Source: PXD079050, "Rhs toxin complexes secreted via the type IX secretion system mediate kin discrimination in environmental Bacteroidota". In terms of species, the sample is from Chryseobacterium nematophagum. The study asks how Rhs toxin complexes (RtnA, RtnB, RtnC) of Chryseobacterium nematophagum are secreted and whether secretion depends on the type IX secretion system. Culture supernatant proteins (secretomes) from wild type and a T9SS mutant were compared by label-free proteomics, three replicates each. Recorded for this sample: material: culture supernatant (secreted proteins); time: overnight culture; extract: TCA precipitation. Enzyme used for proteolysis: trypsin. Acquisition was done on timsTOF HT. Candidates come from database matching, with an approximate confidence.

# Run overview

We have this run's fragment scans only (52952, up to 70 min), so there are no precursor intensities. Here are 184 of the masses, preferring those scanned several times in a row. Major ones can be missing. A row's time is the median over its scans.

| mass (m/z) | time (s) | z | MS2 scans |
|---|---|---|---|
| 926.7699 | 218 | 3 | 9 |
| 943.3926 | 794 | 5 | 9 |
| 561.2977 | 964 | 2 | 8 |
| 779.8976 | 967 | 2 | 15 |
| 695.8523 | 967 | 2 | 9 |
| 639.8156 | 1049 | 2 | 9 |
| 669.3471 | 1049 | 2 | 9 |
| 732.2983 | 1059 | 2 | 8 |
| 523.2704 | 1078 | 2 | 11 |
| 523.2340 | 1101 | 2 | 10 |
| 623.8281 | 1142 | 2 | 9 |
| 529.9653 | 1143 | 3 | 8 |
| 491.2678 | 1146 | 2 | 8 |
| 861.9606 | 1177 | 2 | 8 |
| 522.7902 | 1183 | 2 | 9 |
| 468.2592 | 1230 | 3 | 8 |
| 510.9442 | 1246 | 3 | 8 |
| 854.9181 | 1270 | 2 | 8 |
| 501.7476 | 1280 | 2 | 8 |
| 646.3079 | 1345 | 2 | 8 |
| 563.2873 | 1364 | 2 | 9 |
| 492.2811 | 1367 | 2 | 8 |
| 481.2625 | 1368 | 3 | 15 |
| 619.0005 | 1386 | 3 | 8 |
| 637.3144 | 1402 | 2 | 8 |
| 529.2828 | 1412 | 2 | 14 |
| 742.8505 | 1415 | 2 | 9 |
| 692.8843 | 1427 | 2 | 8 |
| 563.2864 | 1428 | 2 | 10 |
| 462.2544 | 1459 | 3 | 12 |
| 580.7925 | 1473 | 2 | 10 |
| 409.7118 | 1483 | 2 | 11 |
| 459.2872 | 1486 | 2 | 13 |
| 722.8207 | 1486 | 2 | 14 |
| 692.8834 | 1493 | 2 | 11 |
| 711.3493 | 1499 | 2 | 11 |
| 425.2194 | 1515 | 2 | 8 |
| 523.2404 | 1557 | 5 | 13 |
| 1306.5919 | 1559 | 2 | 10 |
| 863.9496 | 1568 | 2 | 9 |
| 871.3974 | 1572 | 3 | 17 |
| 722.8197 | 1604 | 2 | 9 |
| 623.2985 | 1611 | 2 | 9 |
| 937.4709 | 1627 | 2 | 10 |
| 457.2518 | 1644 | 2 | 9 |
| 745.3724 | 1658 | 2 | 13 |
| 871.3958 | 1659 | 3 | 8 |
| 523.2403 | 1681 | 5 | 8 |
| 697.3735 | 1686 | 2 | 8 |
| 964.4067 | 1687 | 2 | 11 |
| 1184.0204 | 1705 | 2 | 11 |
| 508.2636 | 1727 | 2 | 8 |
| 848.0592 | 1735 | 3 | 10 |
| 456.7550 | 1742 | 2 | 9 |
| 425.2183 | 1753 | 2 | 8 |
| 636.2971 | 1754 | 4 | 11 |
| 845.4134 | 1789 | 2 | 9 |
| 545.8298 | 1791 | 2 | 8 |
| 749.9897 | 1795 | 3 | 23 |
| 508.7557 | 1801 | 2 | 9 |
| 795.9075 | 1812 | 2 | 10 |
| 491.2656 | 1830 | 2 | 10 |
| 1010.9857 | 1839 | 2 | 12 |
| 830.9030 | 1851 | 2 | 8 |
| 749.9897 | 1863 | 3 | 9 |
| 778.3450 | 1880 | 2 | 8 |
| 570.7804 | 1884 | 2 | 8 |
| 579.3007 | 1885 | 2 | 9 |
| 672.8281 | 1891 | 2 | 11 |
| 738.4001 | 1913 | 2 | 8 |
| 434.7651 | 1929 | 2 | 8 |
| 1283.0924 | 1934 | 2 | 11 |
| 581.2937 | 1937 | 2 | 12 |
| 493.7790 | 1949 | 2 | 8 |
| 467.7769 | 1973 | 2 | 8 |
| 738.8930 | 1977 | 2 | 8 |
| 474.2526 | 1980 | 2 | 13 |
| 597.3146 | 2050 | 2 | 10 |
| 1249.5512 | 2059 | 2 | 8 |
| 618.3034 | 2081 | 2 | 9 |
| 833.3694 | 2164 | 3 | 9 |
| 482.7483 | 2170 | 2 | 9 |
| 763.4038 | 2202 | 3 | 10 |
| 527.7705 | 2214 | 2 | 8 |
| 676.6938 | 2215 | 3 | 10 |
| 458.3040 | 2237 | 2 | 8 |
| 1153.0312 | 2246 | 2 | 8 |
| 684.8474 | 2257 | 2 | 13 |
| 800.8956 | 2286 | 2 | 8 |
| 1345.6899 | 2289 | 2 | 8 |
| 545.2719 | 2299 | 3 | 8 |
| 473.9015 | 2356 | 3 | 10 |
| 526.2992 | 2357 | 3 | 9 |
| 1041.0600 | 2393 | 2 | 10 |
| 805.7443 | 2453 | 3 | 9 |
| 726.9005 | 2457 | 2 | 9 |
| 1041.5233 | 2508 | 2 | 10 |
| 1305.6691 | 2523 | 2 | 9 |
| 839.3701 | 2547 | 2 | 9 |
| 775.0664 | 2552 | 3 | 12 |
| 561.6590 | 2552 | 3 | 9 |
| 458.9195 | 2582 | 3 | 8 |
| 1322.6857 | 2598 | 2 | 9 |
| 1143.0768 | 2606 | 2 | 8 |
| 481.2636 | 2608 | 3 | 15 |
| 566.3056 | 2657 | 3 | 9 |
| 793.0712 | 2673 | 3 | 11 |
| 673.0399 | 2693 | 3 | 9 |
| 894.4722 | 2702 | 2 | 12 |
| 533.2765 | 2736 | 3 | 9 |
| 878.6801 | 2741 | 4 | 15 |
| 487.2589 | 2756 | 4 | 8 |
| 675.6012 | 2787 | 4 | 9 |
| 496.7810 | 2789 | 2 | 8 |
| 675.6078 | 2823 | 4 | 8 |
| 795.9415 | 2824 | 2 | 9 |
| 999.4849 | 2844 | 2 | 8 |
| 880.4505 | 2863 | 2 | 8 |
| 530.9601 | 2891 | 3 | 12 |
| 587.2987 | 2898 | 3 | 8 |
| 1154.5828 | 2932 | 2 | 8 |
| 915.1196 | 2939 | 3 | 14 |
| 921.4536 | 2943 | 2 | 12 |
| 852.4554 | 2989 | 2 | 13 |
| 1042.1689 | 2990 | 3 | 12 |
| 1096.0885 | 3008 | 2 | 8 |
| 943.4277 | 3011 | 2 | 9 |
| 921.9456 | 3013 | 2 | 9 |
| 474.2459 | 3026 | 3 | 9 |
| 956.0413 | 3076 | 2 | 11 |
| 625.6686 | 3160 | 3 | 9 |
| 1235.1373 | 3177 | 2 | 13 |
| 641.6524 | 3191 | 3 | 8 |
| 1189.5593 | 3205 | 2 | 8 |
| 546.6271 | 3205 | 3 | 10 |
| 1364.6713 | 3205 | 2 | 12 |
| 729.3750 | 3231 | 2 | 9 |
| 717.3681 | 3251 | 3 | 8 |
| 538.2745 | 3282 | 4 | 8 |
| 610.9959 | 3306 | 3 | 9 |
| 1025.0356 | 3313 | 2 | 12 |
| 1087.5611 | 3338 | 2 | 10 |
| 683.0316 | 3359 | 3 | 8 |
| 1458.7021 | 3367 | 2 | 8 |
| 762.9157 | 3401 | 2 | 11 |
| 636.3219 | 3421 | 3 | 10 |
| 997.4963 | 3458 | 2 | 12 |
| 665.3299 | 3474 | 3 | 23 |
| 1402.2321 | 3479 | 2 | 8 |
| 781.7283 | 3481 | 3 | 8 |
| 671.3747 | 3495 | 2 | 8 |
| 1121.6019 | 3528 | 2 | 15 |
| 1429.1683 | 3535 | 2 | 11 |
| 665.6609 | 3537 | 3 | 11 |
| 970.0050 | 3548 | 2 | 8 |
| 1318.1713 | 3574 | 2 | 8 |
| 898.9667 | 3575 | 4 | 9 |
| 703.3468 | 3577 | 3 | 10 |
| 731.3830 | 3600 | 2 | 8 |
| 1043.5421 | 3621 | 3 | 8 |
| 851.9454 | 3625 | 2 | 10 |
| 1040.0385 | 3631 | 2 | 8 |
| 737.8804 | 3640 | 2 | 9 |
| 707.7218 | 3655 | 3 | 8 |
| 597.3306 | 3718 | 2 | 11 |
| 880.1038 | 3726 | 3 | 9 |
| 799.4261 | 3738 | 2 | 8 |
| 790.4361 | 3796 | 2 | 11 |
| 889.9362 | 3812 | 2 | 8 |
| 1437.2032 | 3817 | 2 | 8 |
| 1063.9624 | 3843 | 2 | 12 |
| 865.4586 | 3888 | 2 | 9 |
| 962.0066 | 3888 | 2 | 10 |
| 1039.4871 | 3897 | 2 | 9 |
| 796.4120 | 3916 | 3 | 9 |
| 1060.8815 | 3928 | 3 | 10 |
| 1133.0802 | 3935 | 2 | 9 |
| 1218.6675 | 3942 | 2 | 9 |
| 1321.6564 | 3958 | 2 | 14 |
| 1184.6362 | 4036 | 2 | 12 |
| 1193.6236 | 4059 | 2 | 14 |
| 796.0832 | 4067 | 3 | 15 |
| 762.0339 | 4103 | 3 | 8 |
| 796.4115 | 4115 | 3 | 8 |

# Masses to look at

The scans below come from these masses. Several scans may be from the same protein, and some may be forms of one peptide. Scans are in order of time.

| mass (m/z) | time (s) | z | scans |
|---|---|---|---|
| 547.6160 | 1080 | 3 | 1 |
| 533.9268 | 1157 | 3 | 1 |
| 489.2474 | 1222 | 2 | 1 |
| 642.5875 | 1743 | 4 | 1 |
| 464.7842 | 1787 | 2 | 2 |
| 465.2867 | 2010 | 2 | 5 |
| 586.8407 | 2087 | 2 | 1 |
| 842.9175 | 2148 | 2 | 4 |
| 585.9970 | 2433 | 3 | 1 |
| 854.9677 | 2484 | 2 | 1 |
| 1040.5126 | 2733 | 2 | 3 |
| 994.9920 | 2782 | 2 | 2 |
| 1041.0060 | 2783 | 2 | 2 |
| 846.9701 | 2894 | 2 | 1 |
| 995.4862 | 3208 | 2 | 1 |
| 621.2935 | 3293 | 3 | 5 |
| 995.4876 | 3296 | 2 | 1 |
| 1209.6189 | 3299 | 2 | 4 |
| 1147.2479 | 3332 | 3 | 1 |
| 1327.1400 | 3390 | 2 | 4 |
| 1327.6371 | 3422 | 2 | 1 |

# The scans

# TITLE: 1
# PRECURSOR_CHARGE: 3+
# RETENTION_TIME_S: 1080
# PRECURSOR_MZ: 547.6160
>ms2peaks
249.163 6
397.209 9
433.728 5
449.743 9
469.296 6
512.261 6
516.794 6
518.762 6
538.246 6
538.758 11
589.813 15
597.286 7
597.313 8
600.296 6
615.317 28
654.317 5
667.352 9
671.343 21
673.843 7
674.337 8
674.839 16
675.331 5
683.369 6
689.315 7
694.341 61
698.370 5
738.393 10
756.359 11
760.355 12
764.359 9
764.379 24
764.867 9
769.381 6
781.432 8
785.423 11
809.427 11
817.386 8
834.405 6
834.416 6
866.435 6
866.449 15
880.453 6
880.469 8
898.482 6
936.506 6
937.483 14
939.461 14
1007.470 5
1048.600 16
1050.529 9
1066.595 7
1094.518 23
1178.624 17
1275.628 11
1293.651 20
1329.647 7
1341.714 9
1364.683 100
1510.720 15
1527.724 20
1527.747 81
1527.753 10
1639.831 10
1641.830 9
Match: IYADKNNKPAEYSK (99%)
From: Dipeptidyl-peptidase (D1632_14850, A0A3M7L9F0)
Interpreted peaks: 397.209 [y3]; 597.286 [y5]; 694.341 [y6]; 1050.529 [y9]; 1178.624 [y10]; 589.813 [y10++]; 1293.651 [y11]; 1364.683 [y12]; 1527.747 [y13]; 764.379 [y13++]; 1275.628 [y11-H2O]; 673.843 [y12-H2O++]; 674.337 [y12-NH3++]; 1510.720 [y13-NH3]; 249.163 [a2]

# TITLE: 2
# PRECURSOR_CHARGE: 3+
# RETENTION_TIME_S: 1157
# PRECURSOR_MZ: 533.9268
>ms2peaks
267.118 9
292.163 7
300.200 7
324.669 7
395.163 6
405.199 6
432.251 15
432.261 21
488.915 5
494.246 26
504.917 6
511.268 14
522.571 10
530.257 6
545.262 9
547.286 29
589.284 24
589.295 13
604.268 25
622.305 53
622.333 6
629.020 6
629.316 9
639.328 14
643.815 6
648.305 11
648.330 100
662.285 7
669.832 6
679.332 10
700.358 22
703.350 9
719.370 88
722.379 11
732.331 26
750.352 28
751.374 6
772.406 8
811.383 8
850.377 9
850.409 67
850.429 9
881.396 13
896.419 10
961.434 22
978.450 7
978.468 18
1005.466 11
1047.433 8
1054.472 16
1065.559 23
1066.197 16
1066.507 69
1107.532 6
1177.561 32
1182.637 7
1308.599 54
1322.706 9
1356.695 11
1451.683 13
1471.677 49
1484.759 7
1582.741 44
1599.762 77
Match: KYMAQQMATDKER (99%)
From: Dipeptidyl-peptidase (D1632_14850, A0A3M7L9F0)
Interpreted peaks: 432.261 [y3]; 547.286 [y4]; 648.330 [y5]; 324.669 [y5++]; 719.370 [y6]; 850.409 [y7]; 978.468 [y8]; 1177.561 [y10]; 589.284 [y10++]; 1308.599 [y11]; 1471.677 [y12]; 292.163 [b2]; 494.246 [b4]; 622.305 [b5]; 750.352 [b6]; 881.396 [b7]; 530.257 [y4-NH3]; 961.434 [y8-NH3]; 545.262 [y9-NH3++]; 405.199 [b3-H2O]; 1599.762 [precursor]

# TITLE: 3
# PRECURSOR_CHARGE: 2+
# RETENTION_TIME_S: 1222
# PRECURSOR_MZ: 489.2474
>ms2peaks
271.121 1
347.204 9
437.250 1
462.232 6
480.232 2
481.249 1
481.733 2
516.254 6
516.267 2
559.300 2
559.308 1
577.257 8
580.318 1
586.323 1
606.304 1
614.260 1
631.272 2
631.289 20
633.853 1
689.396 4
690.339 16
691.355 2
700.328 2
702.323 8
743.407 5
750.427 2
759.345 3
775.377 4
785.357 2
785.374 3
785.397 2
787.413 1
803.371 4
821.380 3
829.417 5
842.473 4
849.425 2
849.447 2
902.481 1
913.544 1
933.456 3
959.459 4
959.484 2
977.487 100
Match: MRIDDATR (99%)
From: Dipeptidyl-peptidase (D1632_14850, A0A3M7L9F0)
Interpreted peaks: 347.204 [y3]; 462.232 [y4]; 577.257 [y5]; 690.339 [y6]; 516.254 [b4]; 631.289 [b5]; 702.323 [b6]; 803.371 [b7]; 829.417 [y7-NH3]; 271.121 [b2-NH3]; 614.260 [b5-NH3]; 785.357 [b7-H2O]; 775.377 [a7]; 977.487 [precursor]

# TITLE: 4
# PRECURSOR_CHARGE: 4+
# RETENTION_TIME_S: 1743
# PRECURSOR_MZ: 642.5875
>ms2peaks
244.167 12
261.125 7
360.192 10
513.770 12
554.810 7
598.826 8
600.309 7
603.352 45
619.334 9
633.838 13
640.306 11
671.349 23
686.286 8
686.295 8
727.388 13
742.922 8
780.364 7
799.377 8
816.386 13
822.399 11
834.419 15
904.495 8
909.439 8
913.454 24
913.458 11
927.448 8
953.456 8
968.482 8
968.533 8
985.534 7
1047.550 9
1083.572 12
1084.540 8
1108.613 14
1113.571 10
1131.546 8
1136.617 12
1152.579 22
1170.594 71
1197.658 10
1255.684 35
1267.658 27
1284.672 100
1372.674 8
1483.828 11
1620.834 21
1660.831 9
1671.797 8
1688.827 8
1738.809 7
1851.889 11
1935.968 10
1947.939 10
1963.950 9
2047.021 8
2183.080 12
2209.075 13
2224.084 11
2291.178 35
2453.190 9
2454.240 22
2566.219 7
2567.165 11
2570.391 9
Against scan 1, the neutral mass is about 926.49 Da heavier. Shifted by that mass: that scan's y6 to 1620.834 (y14 here), y12 to 2291.178 (y20 here), y13 to 2454.240 (y21 here).
Match: IYADKNNKPAEYSKDNIPYVPK (90%)
From: Dipeptidyl-peptidase (D1632_14850, A0A3M7L9F0)
Interpreted peaks: 244.167 [y2]; 603.352 [y5]; 1620.834 [y14]; 2291.178 [y20]; 2454.240 [y21]; 1851.889 [b16]; 513.770 [b9-H2O++]; 1947.939 [b17-NH3]

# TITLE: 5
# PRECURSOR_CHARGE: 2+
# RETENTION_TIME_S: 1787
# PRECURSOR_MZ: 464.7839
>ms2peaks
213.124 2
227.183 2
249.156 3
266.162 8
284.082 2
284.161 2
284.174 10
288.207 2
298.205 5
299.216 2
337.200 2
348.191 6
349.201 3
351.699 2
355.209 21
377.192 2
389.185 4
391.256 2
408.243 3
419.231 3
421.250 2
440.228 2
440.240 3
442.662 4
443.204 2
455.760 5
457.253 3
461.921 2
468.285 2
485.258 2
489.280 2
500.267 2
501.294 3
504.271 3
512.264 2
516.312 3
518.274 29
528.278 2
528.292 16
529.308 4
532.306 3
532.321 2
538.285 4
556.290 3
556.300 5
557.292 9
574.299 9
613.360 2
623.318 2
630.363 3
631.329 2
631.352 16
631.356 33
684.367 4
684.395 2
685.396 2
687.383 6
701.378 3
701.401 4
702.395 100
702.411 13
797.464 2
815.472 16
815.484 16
Match: LLALYAHK (99%)
From: Dipeptidyl-peptidase (D1632_14850, A0A3M7L9F0)
Interpreted peaks: 284.174 [y2]; 355.209 [y3]; 518.274 [y4]; 631.356 [y5]; 702.395 [y6]; 351.699 [y6++]; 815.472 [y7]; 408.243 [y7++]; 266.162 [y2-H2O]; 337.200 [y3-H2O]; 348.191 [internal ALY]; 419.231 [internal ALYA]

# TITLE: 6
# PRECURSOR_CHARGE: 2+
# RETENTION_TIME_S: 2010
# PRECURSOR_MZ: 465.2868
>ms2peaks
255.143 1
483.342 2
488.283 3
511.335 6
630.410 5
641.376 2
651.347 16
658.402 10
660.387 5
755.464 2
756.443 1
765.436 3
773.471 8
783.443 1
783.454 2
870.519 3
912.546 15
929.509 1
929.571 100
Match: no confident match

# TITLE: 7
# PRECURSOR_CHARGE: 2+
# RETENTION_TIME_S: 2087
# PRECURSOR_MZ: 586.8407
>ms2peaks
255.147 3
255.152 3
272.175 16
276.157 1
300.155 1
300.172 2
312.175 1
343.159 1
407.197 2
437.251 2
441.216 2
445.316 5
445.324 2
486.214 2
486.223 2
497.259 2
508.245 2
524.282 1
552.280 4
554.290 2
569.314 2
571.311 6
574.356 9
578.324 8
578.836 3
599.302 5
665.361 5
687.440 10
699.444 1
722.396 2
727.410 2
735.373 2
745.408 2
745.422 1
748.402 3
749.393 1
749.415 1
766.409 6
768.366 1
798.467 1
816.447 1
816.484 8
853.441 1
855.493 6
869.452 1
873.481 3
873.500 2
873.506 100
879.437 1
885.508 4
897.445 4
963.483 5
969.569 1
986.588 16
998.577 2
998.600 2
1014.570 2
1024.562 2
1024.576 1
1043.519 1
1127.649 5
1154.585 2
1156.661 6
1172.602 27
Match: WIGEIEGLKK (99%)
From: Dipeptidyl-peptidase (D1632_14850, A0A3M7L9F0)
Interpreted peaks: 445.316 [y4]; 574.356 [y5]; 687.440 [y6]; 816.484 [y7]; 873.506 [y8]; 437.251 [y8++]; 986.588 [y9]; 300.172 [b2]; 798.467 [y7-H2O]; 855.493 [y8-H2O]; 969.569 [y9-NH3]; 272.175 [a2]; 578.324 [precursor-NH3++]; 300.155 [internal IGE]

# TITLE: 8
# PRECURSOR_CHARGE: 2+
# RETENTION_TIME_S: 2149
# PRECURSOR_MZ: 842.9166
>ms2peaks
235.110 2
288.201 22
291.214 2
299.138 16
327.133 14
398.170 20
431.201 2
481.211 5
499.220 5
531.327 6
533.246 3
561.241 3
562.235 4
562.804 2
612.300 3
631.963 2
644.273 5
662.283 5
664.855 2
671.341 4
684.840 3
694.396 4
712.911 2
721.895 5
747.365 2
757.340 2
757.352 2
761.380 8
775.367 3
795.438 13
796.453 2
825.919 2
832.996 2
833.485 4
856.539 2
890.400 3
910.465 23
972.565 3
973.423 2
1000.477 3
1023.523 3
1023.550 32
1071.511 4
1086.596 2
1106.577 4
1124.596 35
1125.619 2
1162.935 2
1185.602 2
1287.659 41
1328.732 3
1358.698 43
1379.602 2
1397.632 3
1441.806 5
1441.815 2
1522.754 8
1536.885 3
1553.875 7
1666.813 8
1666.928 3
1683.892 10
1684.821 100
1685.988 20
Match: YYAYTIDTYKDIR (99%)
From: Dipeptidyl-peptidase (D1632_14850, A0A3M7L9F0)
Interpreted peaks: 288.201 [y2]; 531.327 [y4]; 694.396 [y5]; 795.438 [y6]; 910.465 [y7]; 1023.550 [y8]; 1124.596 [y9]; 562.804 [y9++]; 1287.659 [y10]; 1358.698 [y11]; 761.380 [y12++]; 327.133 [b2]; 398.170 [b3]; 561.241 [b4]; 662.283 [b5]; 775.367 [b6]; 890.400 [b7]; 1397.632 [b11]; 1106.577 [y9-H2O]; 671.341 [y11-NH3++]; 644.273 [b5-H2O]; 757.352 [b6-H2O]; 973.423 [b8-H2O]; 299.138 [a2]; 1684.821 [precursor]; 235.110 [internal YA]; 499.220 [internal YAYT]
Probably co-isolated: KLIIEDDRVLGGVGAK [z=2] - 856.539 [y9]; 1086.596 [y11]; 1441.806 [y14]; 1536.885 [b15]

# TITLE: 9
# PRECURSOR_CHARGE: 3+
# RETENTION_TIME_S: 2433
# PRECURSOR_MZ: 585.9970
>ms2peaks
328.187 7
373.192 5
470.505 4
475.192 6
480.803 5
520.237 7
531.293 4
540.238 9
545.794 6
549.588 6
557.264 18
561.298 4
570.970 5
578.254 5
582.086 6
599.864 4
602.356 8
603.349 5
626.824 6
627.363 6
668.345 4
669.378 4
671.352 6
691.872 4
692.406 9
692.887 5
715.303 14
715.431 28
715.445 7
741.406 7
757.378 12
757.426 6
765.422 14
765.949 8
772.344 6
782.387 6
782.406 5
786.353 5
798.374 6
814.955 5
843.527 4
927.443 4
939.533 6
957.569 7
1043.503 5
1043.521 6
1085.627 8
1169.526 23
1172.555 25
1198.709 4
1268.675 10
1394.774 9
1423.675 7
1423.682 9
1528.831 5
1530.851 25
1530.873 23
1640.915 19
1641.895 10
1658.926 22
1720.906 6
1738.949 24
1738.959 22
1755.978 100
Match: PQFNALQNKIDVLQK (99%)
From: Dipeptidyl-peptidase (D1632_14850, A0A3M7L9F0)
Interpreted peaks: 602.356 [y5]; 715.431 [y6]; 843.527 [y7]; 957.569 [y8]; 1085.627 [y9]; 1198.709 [y10]; 599.864 [y10++]; 692.406 [y12++]; 1530.873 [y13]; 765.949 [y13++]; 1658.926 [y14]; 373.192 [b3]; 671.352 [b6]; 741.406 [b13++]; 757.426 [y13-NH3++]; 1640.915 [y14-H2O]; 1641.895 [y14-NH3]; 782.387 [b7-NH3]; 626.824 [b11-NH3++]; 1755.978 [precursor]; 328.187 [internal IDV]

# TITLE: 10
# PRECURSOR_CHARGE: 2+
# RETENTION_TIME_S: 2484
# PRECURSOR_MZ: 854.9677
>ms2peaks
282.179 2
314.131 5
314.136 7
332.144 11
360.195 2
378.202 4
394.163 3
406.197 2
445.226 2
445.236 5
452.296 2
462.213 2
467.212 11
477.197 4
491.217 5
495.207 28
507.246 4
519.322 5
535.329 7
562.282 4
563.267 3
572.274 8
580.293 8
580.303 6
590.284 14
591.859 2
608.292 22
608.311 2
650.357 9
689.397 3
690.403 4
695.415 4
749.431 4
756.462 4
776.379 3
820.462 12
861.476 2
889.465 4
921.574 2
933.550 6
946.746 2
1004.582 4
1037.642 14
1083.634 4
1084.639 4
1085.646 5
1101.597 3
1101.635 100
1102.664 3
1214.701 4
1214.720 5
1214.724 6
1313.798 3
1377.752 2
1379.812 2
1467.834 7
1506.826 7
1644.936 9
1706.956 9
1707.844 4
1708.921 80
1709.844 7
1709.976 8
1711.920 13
Match: TTEYLPAIAVDKIM[+15.9949]K (99%)
From: Dipeptidyl-peptidase (D1632_14850, A0A3M7L9F0)
Interpreted peaks: 535.329 [y4]; 650.357 [y5]; 749.431 [y6]; 820.462 [y7]; 933.550 [y8]; 1004.582 [y9]; 1101.635 [y10]; 1214.720 [y11]; 689.397 [y12++]; 1506.826 [y13]; 332.144 [b3]; 495.207 [b4]; 608.292 [b5]; 776.379 [b7]; 889.465 [b8]; 756.462 [y7-CH4SO]; 1037.642 [y10-CH4SO]; 1083.634 [y10-H2O]; 314.136 [b3-H2O]; 477.197 [b4-H2O]; 590.284 [b5-H2O]; 467.212 [a4]; 580.303 [a5]; 861.476 [a8]; 1708.921 [precursor]; 394.163 [internal TEY]; 406.197 [internal EYL]; 507.246 [internal TEYL]; 1084.639 [y10-H2O isotope]; 1085.646 [y10-H2O 2nd isotope]

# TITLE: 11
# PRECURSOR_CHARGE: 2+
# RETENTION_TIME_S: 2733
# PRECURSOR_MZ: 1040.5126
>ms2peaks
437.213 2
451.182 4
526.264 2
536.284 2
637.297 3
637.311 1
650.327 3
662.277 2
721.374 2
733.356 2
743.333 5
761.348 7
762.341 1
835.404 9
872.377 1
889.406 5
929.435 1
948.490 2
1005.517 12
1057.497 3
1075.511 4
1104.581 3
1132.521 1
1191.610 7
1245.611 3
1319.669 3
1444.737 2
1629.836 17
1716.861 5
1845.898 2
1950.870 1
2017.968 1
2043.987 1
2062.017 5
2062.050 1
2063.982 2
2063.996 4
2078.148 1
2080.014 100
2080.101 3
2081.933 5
Match: FSESPNVQSVGINANVFDR (99%)
From: Type IX secretion system membrane protein PorP/SprF (D1632_05115, A0A3M7LFM6)
Interpreted peaks: 437.213 [y3]; 536.284 [y4]; 650.327 [y5]; 835.404 [y7]; 948.490 [y8]; 1005.517 [y9]; 1104.581 [y10]; 1191.610 [y11]; 1319.669 [y12]; 1629.836 [y15]; 1716.861 [y16]; 1845.898 [y17]; 451.182 [b4]; 662.277 [b6]; 761.348 [b7]; 889.406 [b8]; 1075.511 [b10]; 1132.521 [b11]; 1245.611 [b12]; 743.333 [b7-H2O]; 872.377 [b8-NH3]; 1057.497 [b10-H2O]; 733.356 [a7]; 2080.014 [precursor]; 526.264 [internal PNVQS]

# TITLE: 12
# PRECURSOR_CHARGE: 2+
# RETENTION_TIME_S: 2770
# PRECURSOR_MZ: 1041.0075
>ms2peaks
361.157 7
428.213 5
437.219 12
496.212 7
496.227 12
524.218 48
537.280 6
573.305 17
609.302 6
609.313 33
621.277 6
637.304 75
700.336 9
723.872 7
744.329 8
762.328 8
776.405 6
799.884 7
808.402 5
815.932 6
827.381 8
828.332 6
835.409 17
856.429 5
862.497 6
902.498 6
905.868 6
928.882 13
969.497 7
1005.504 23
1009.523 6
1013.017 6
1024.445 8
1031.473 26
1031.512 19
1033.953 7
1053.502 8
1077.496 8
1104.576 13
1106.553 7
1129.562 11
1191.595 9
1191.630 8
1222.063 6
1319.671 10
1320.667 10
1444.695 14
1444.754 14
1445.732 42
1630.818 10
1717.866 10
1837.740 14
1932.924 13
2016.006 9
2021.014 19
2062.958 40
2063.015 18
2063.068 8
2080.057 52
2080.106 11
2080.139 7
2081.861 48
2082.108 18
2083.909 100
Relative to scan 11, this peptide measures about 0.99 Da heavier. Recurring here: scan 11's y3, y7, y9, y10, y11 and y12. Shifted by that mass: scan 11's b7 to 762.328, y15 to 1630.818, y16 to 1717.866.
Match: FSESPN[+0.9840]VQSVGINANVFDR (85%)
From: Type IX secretion system membrane protein PorP/SprF (D1632_05115, A0A3M7LFM6)
Interpreted peaks: 437.219 [y3]; 835.409 [y7]; 1005.504 [y9]; 1104.576 [y10]; 1191.595 [y11]; 1319.671 [y12]; 1630.818 [y15]; 1717.866 [y16]; 762.328 [b7]; 744.329 [b7-H2O]; 1320.667 [y12 isotope]

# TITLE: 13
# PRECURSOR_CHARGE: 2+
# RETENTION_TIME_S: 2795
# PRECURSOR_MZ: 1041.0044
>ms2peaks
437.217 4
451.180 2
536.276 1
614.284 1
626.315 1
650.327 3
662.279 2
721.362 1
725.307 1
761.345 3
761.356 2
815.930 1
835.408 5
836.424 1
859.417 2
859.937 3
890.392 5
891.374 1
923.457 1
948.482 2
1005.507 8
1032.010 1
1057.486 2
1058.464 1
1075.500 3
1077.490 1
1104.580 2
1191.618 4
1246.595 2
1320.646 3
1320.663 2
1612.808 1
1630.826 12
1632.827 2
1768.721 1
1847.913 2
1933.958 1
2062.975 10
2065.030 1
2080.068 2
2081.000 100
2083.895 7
Same precursor as scan 12 and at about the same time. A modification may sit on another residue here, which would move the fragments between the two sites. The peaks in common include scan 12's y3, y7, y9, y10, y11 and y15.
Match: FSESPNVQ[+0.9840]SVGINANVFDR (99%)
From: Type IX secretion system membrane protein PorP/SprF (D1632_05115, A0A3M7LFM6)
Interpreted peaks: 437.217 [y3]; 536.276 [y4]; 650.327 [y5]; 721.362 [y6]; 835.408 [y7]; 948.482 [y8]; 1005.507 [y9]; 1104.580 [y10]; 1191.618 [y11]; 1320.646 [y12]; 1630.826 [y15]; 859.417 [y16++]; 1933.958 [y18]; 451.180 [b4]; 662.279 [b6]; 761.345 [b7]; 890.392 [b8]; 1246.595 [b12]; 1612.808 [y15-H2O]; 1058.464 [b10-H2O]; 1032.010 [precursor-H2O++]; 2081.000 [precursor]; 626.315 [internal PNVQ[+0.9840]SV]

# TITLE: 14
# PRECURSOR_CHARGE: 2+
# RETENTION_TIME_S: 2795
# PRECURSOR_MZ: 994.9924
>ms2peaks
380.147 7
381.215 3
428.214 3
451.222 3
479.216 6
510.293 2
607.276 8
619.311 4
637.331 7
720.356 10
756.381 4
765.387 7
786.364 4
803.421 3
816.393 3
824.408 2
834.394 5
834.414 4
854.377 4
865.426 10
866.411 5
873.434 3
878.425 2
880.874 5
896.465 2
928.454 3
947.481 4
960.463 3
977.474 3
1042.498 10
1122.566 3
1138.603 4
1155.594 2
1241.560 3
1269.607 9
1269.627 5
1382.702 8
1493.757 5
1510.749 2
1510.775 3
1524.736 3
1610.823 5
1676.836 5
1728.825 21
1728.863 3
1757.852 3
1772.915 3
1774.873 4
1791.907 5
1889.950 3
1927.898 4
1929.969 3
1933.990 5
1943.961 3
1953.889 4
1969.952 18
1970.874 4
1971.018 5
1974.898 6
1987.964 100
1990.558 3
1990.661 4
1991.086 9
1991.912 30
Match: TDYVQLNLNYQQQFSK (99%)
From: Type IX secretion system membrane protein PorP/SprF (D1632_05115, A0A3M7LFM6)
Interpreted peaks: 381.215 [y3]; 637.331 [y5]; 765.387 [y6]; 928.454 [y7]; 1042.498 [y8]; 1155.594 [y9]; 1269.627 [y10]; 1382.702 [y11]; 1510.775 [y12]; 1772.915 [y14]; 380.147 [b3]; 479.216 [b4]; 607.276 [b5]; 720.356 [b6]; 834.394 [b7]; 947.481 [b8]; 619.311 [y5-H2O]; 1493.757 [y12-NH3]; 878.425 [y14-NH3++]; 816.393 [b7-H2O]; 451.222 [a4]

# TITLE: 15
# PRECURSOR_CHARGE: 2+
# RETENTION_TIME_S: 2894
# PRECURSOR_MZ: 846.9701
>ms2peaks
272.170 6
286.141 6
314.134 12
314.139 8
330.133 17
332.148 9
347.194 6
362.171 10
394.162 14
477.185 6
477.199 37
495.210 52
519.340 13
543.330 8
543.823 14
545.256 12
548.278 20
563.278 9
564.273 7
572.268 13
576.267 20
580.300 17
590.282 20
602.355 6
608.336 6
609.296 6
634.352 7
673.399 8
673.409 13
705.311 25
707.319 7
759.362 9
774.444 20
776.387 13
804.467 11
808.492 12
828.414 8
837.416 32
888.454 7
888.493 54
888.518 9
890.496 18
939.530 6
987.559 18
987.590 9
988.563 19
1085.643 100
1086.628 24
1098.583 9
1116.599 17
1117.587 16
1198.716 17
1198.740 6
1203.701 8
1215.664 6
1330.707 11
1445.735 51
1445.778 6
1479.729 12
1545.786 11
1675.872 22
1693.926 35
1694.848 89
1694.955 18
Relative to scan 10, this peptide measures about 16.00 Da lighter. Shared peaks include scan 10's b3, b4 and b7. Shifted by that mass: scan 10's y4 to 519.340, y5 to 634.352, y7 to 804.467, y10 to 1085.643, y11 to 1198.716.
Match: TTEYLPAIAVDKIMK (99%)
From: Dipeptidyl-peptidase (D1632_14850, A0A3M7L9F0)
Interpreted peaks: 519.340 [y4]; 634.352 [y5]; 804.467 [y7]; 1085.643 [y10]; 543.330 [y10++]; 1198.716 [y11]; 332.148 [b3]; 495.210 [b4]; 776.387 [b7]; 314.134 [b3-H2O]; 477.199 [b4-H2O]; 590.282 [b5-H2O]; 286.141 [internal AVD]; 394.162 [internal TEY]

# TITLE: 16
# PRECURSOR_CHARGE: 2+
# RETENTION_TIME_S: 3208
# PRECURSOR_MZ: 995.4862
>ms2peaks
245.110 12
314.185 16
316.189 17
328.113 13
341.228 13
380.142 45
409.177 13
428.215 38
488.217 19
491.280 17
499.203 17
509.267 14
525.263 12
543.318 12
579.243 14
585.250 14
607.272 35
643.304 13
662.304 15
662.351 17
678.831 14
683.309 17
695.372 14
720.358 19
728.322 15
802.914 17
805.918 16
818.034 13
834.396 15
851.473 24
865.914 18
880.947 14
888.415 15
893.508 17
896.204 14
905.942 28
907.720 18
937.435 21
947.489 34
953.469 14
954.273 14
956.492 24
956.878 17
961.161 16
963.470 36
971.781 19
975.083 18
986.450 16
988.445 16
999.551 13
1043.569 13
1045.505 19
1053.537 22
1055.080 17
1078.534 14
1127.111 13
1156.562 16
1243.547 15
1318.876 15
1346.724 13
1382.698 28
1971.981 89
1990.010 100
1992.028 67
Match: unidentified

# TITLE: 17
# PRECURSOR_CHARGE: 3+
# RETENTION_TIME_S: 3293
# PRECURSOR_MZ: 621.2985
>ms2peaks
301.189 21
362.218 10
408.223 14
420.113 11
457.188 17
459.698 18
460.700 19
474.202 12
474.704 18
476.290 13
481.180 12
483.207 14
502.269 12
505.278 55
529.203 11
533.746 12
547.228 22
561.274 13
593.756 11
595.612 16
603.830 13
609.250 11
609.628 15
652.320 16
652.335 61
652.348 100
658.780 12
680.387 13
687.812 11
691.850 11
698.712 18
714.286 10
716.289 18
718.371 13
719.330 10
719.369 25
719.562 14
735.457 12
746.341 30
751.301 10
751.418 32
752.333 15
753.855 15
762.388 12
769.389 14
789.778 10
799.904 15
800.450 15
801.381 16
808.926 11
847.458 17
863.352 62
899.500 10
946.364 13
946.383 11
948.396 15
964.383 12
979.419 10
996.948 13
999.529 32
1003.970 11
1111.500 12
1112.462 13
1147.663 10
Match: DKNENDFTFVFGFPGK (90%)
From: Dipeptidyl-peptidase (D1632_14850, A0A3M7L9F0)
Interpreted peaks: 301.189 [y3]; 505.278 [y5]; 652.348 [y6]; 751.418 [y7]; 999.529 [y9]; 716.289 [b6]; 863.352 [b7]; 801.381 [y14-NH3++]; 946.383 [b8-H2O]; 547.228 [b9-H2O++]

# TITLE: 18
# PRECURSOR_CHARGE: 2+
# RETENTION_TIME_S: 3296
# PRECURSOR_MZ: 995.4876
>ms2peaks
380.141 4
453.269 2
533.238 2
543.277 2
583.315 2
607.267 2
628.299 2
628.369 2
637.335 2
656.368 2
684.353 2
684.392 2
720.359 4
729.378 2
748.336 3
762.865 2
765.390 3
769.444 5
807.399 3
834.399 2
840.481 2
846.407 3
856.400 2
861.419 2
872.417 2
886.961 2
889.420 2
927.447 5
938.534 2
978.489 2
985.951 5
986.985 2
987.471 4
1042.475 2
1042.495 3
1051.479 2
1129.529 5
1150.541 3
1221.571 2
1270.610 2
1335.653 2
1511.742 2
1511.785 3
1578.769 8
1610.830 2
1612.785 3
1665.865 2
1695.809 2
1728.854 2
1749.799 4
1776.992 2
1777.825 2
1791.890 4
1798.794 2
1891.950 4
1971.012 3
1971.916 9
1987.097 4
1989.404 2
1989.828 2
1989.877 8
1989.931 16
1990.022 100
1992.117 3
Match: TDYVQLN[+0.9840]LNYQQQFSK (40%) / TDYVQLNLN[+0.9840]YQQQFSK (25%)
From: Type IX secretion system membrane protein PorP/SprF (D1632_05115, A0A3M7LFM6), if the peptide is right
Interpreted peaks under the best match: 637.335 [y5]; 765.390 [y6]; 1042.495 [y8]; 1270.610 [y10]; 1511.742 [y12]; 1610.830 [y13]; 380.141 [b3]; 607.267 [b5]; 720.359 [b6]; 986.985 [precursor-NH3++]

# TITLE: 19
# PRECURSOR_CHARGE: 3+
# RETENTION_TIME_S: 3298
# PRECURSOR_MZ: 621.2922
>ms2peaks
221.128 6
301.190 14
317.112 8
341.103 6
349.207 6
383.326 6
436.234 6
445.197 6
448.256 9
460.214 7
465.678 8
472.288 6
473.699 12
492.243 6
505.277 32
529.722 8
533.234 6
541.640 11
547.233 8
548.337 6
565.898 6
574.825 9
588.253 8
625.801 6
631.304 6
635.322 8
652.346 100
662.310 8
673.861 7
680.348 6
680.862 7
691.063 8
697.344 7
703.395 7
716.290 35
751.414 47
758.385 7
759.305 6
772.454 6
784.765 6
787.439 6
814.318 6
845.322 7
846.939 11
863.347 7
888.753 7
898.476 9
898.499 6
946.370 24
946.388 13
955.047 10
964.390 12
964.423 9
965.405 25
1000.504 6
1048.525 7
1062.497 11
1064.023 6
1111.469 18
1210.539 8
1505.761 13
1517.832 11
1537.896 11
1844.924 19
The same precursor as scan 17 and at about the same time. The peaks in common include scan 17's b6, b7, y3, y5, y6 and y7.
Match: DKNENDFTFVFGFPGK (90%)
From: Dipeptidyl-peptidase (D1632_14850, A0A3M7L9F0)
Interpreted peaks: 301.190 [y3]; 448.256 [y4]; 505.277 [y5]; 652.346 [y6]; 751.414 [y7]; 898.476 [y8]; 631.304 [y11++]; 716.290 [b6]; 863.347 [b7]; 964.390 [b8]; 1111.469 [b9]; 1210.539 [b10]; 635.322 [y6-NH3]; 946.388 [b8-H2O]; 473.699 [b8-H2O++]; 547.233 [b9-H2O++]

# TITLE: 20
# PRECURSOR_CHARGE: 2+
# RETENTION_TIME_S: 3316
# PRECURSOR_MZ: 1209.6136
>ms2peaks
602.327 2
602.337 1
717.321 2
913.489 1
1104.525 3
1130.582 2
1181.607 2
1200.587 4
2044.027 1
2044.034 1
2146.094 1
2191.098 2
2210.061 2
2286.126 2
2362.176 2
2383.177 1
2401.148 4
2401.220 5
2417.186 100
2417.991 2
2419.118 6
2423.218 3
Match: NIFAGVSVNDIALTNDESIVNGR (60%)
From: Type IX secretion system membrane protein PorP/SprF (D1632_05115, A0A3M7LFM6), if the peptide is right
Interpreted peaks: 1104.525 [y10]; 2044.034 [y20]; 2191.098 [y21]; 602.327 [b6]; 1130.582 [b11]; 1200.587 [y11-NH3]

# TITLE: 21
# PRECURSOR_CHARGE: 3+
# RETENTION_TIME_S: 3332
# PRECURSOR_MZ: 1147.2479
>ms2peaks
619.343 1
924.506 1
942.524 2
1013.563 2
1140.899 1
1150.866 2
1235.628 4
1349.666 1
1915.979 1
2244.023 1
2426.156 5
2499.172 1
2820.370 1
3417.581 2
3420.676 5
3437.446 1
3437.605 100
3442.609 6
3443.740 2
Match: no confident match
Part of the spectrum fits: ISNSILNTVAPNSSAFIDASSNPEYNLSTNIGK [z=3] - 619.343 [y6]; 942.524 [b9]; 1013.563 [b10]; 1235.628 [y11]; 1349.666 [y12]; 1915.979 [b19]; 2426.156 [y23]; 2820.370 [b27]

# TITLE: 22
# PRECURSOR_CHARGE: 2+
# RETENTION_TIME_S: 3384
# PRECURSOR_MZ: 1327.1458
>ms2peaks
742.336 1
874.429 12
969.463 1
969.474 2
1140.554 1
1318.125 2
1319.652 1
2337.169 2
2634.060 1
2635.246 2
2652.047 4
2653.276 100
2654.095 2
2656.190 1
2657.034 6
Match: DSNGPISAGGITAGASYFIPLSSEGER (60%)
From: Type IX secretion system membrane protein PorP/SprF (D1632_05115, A0A3M7LFM6), if the peptide is right
Interpreted peaks: 874.429 [y8]; 2337.169 [y24]; 742.336 [b8]; 969.463 [b11]; 1318.125 [precursor-H2O++]; 2653.276 [precursor]

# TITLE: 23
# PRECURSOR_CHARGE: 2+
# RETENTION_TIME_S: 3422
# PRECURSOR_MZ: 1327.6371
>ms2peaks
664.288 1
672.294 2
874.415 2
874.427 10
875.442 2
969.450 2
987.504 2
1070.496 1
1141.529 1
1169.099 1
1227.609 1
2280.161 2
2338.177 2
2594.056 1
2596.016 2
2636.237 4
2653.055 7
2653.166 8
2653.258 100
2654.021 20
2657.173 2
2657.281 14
Match: DSN[+0.9840]GPISAGGITAGASYFIPLSSEGER (45%) / DSNGPISAGGITAGASYFIPLSSEGER as its M+1 isotope (10%)
From: Type IX secretion system membrane protein PorP/SprF (D1632_05115, A0A3M7LFM6), if the peptide is right
Interpreted peaks under the best match: 664.288 [y6]; 874.427 [y8]; 987.504 [y9]; 2280.161 [y23]; 1169.099 [y24++]; 672.294 [b7]

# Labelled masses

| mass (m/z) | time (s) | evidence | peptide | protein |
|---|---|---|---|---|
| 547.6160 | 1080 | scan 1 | IYADKNNKPAEYSK | Dipeptidyl-peptidase (A0A3M7L9F0) |
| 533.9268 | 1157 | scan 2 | KYMAQQMATDKER | Dipeptidyl-peptidase (A0A3M7L9F0) |
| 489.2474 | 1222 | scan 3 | MRIDDATR | Dipeptidyl-peptidase (A0A3M7L9F0) |
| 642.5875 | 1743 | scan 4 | IYADKNNKPAEYSKDNIPYVPK | Dipeptidyl-peptidase (A0A3M7L9F0) |
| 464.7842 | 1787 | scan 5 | LLALYAHK | Dipeptidyl-peptidase (A0A3M7L9F0) |
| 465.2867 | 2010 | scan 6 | not assigned | - |
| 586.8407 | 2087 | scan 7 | WIGEIEGLKK | Dipeptidyl-peptidase (A0A3M7L9F0) |
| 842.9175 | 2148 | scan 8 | YYAYTIDTYKDIR | Dipeptidyl-peptidase (A0A3M7L9F0) |
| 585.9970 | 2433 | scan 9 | PQFNALQNKIDVLQK | Dipeptidyl-peptidase (A0A3M7L9F0) |
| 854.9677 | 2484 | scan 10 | TTEYLPAIAVDKIM[+15.9949]K | Dipeptidyl-peptidase (A0A3M7L9F0) |
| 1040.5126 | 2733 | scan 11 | FSESPNVQSVGINANVFDR | Type IX secretion system membrane protein PorP/SprF (A0A3M7LFM6) |
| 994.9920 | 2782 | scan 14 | TDYVQLNLNYQQQFSK | Type IX secretion system membrane protein PorP/SprF (A0A3M7LFM6) |
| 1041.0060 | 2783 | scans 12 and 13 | FSESPNVQ[+0.9840]SVGINANVFDR | Type IX secretion system membrane protein PorP/SprF (A0A3M7LFM6) |
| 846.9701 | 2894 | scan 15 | TTEYLPAIAVDKIMK | Dipeptidyl-peptidase (A0A3M7L9F0) |
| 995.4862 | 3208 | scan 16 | not assigned | - |
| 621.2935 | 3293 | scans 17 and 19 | DKNENDFTFVFGFPGK | Dipeptidyl-peptidase (A0A3M7L9F0) |
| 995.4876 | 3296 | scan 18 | TDYVQLN[+0.9840]LNYQQQFSK (only a guess) | Type IX secretion system membrane protein PorP/SprF (A0A3M7LFM6), if the peptide is right |
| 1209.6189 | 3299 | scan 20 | NIFAGVSVNDIALTNDESIVNGR (uncertain) | Type IX secretion system membrane protein PorP/SprF (A0A3M7LFM6), if the peptide is right |
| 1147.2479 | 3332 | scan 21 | not assigned | - |
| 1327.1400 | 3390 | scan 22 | DSNGPISAGGITAGASYFIPLSSEGER (uncertain) | Type IX secretion system membrane protein PorP/SprF (A0A3M7LFM6), if the peptide is right |
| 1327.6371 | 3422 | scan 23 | DSN[+0.9840]GPISAGGITAGASYFIPLSSEGER (only a guess) | Type IX secretion system membrane protein PorP/SprF (A0A3M7LFM6), if the peptide is right |

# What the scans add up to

- Scans 1, 2, 3, 4, 5, 7, 8, 9, 10, 15, 17 and 19: 10 peptides of Dipeptidyl-peptidase (D1632_14850, A0A3M7L9F0). These scans cover residues 179-191, 224-245, 254-284, 305-312, 329-338, 442-449 and 532-559 of its 712 residues.
- Scans 11, 12, 13 and 14: 2 peptides of Type IX secretion system membrane protein PorP/SprF (D1632_05115, A0A3M7LFM6). These scans cover residues 45-79 of its 315 residues. Scans 18, 20, 22 and 23 may belong here too.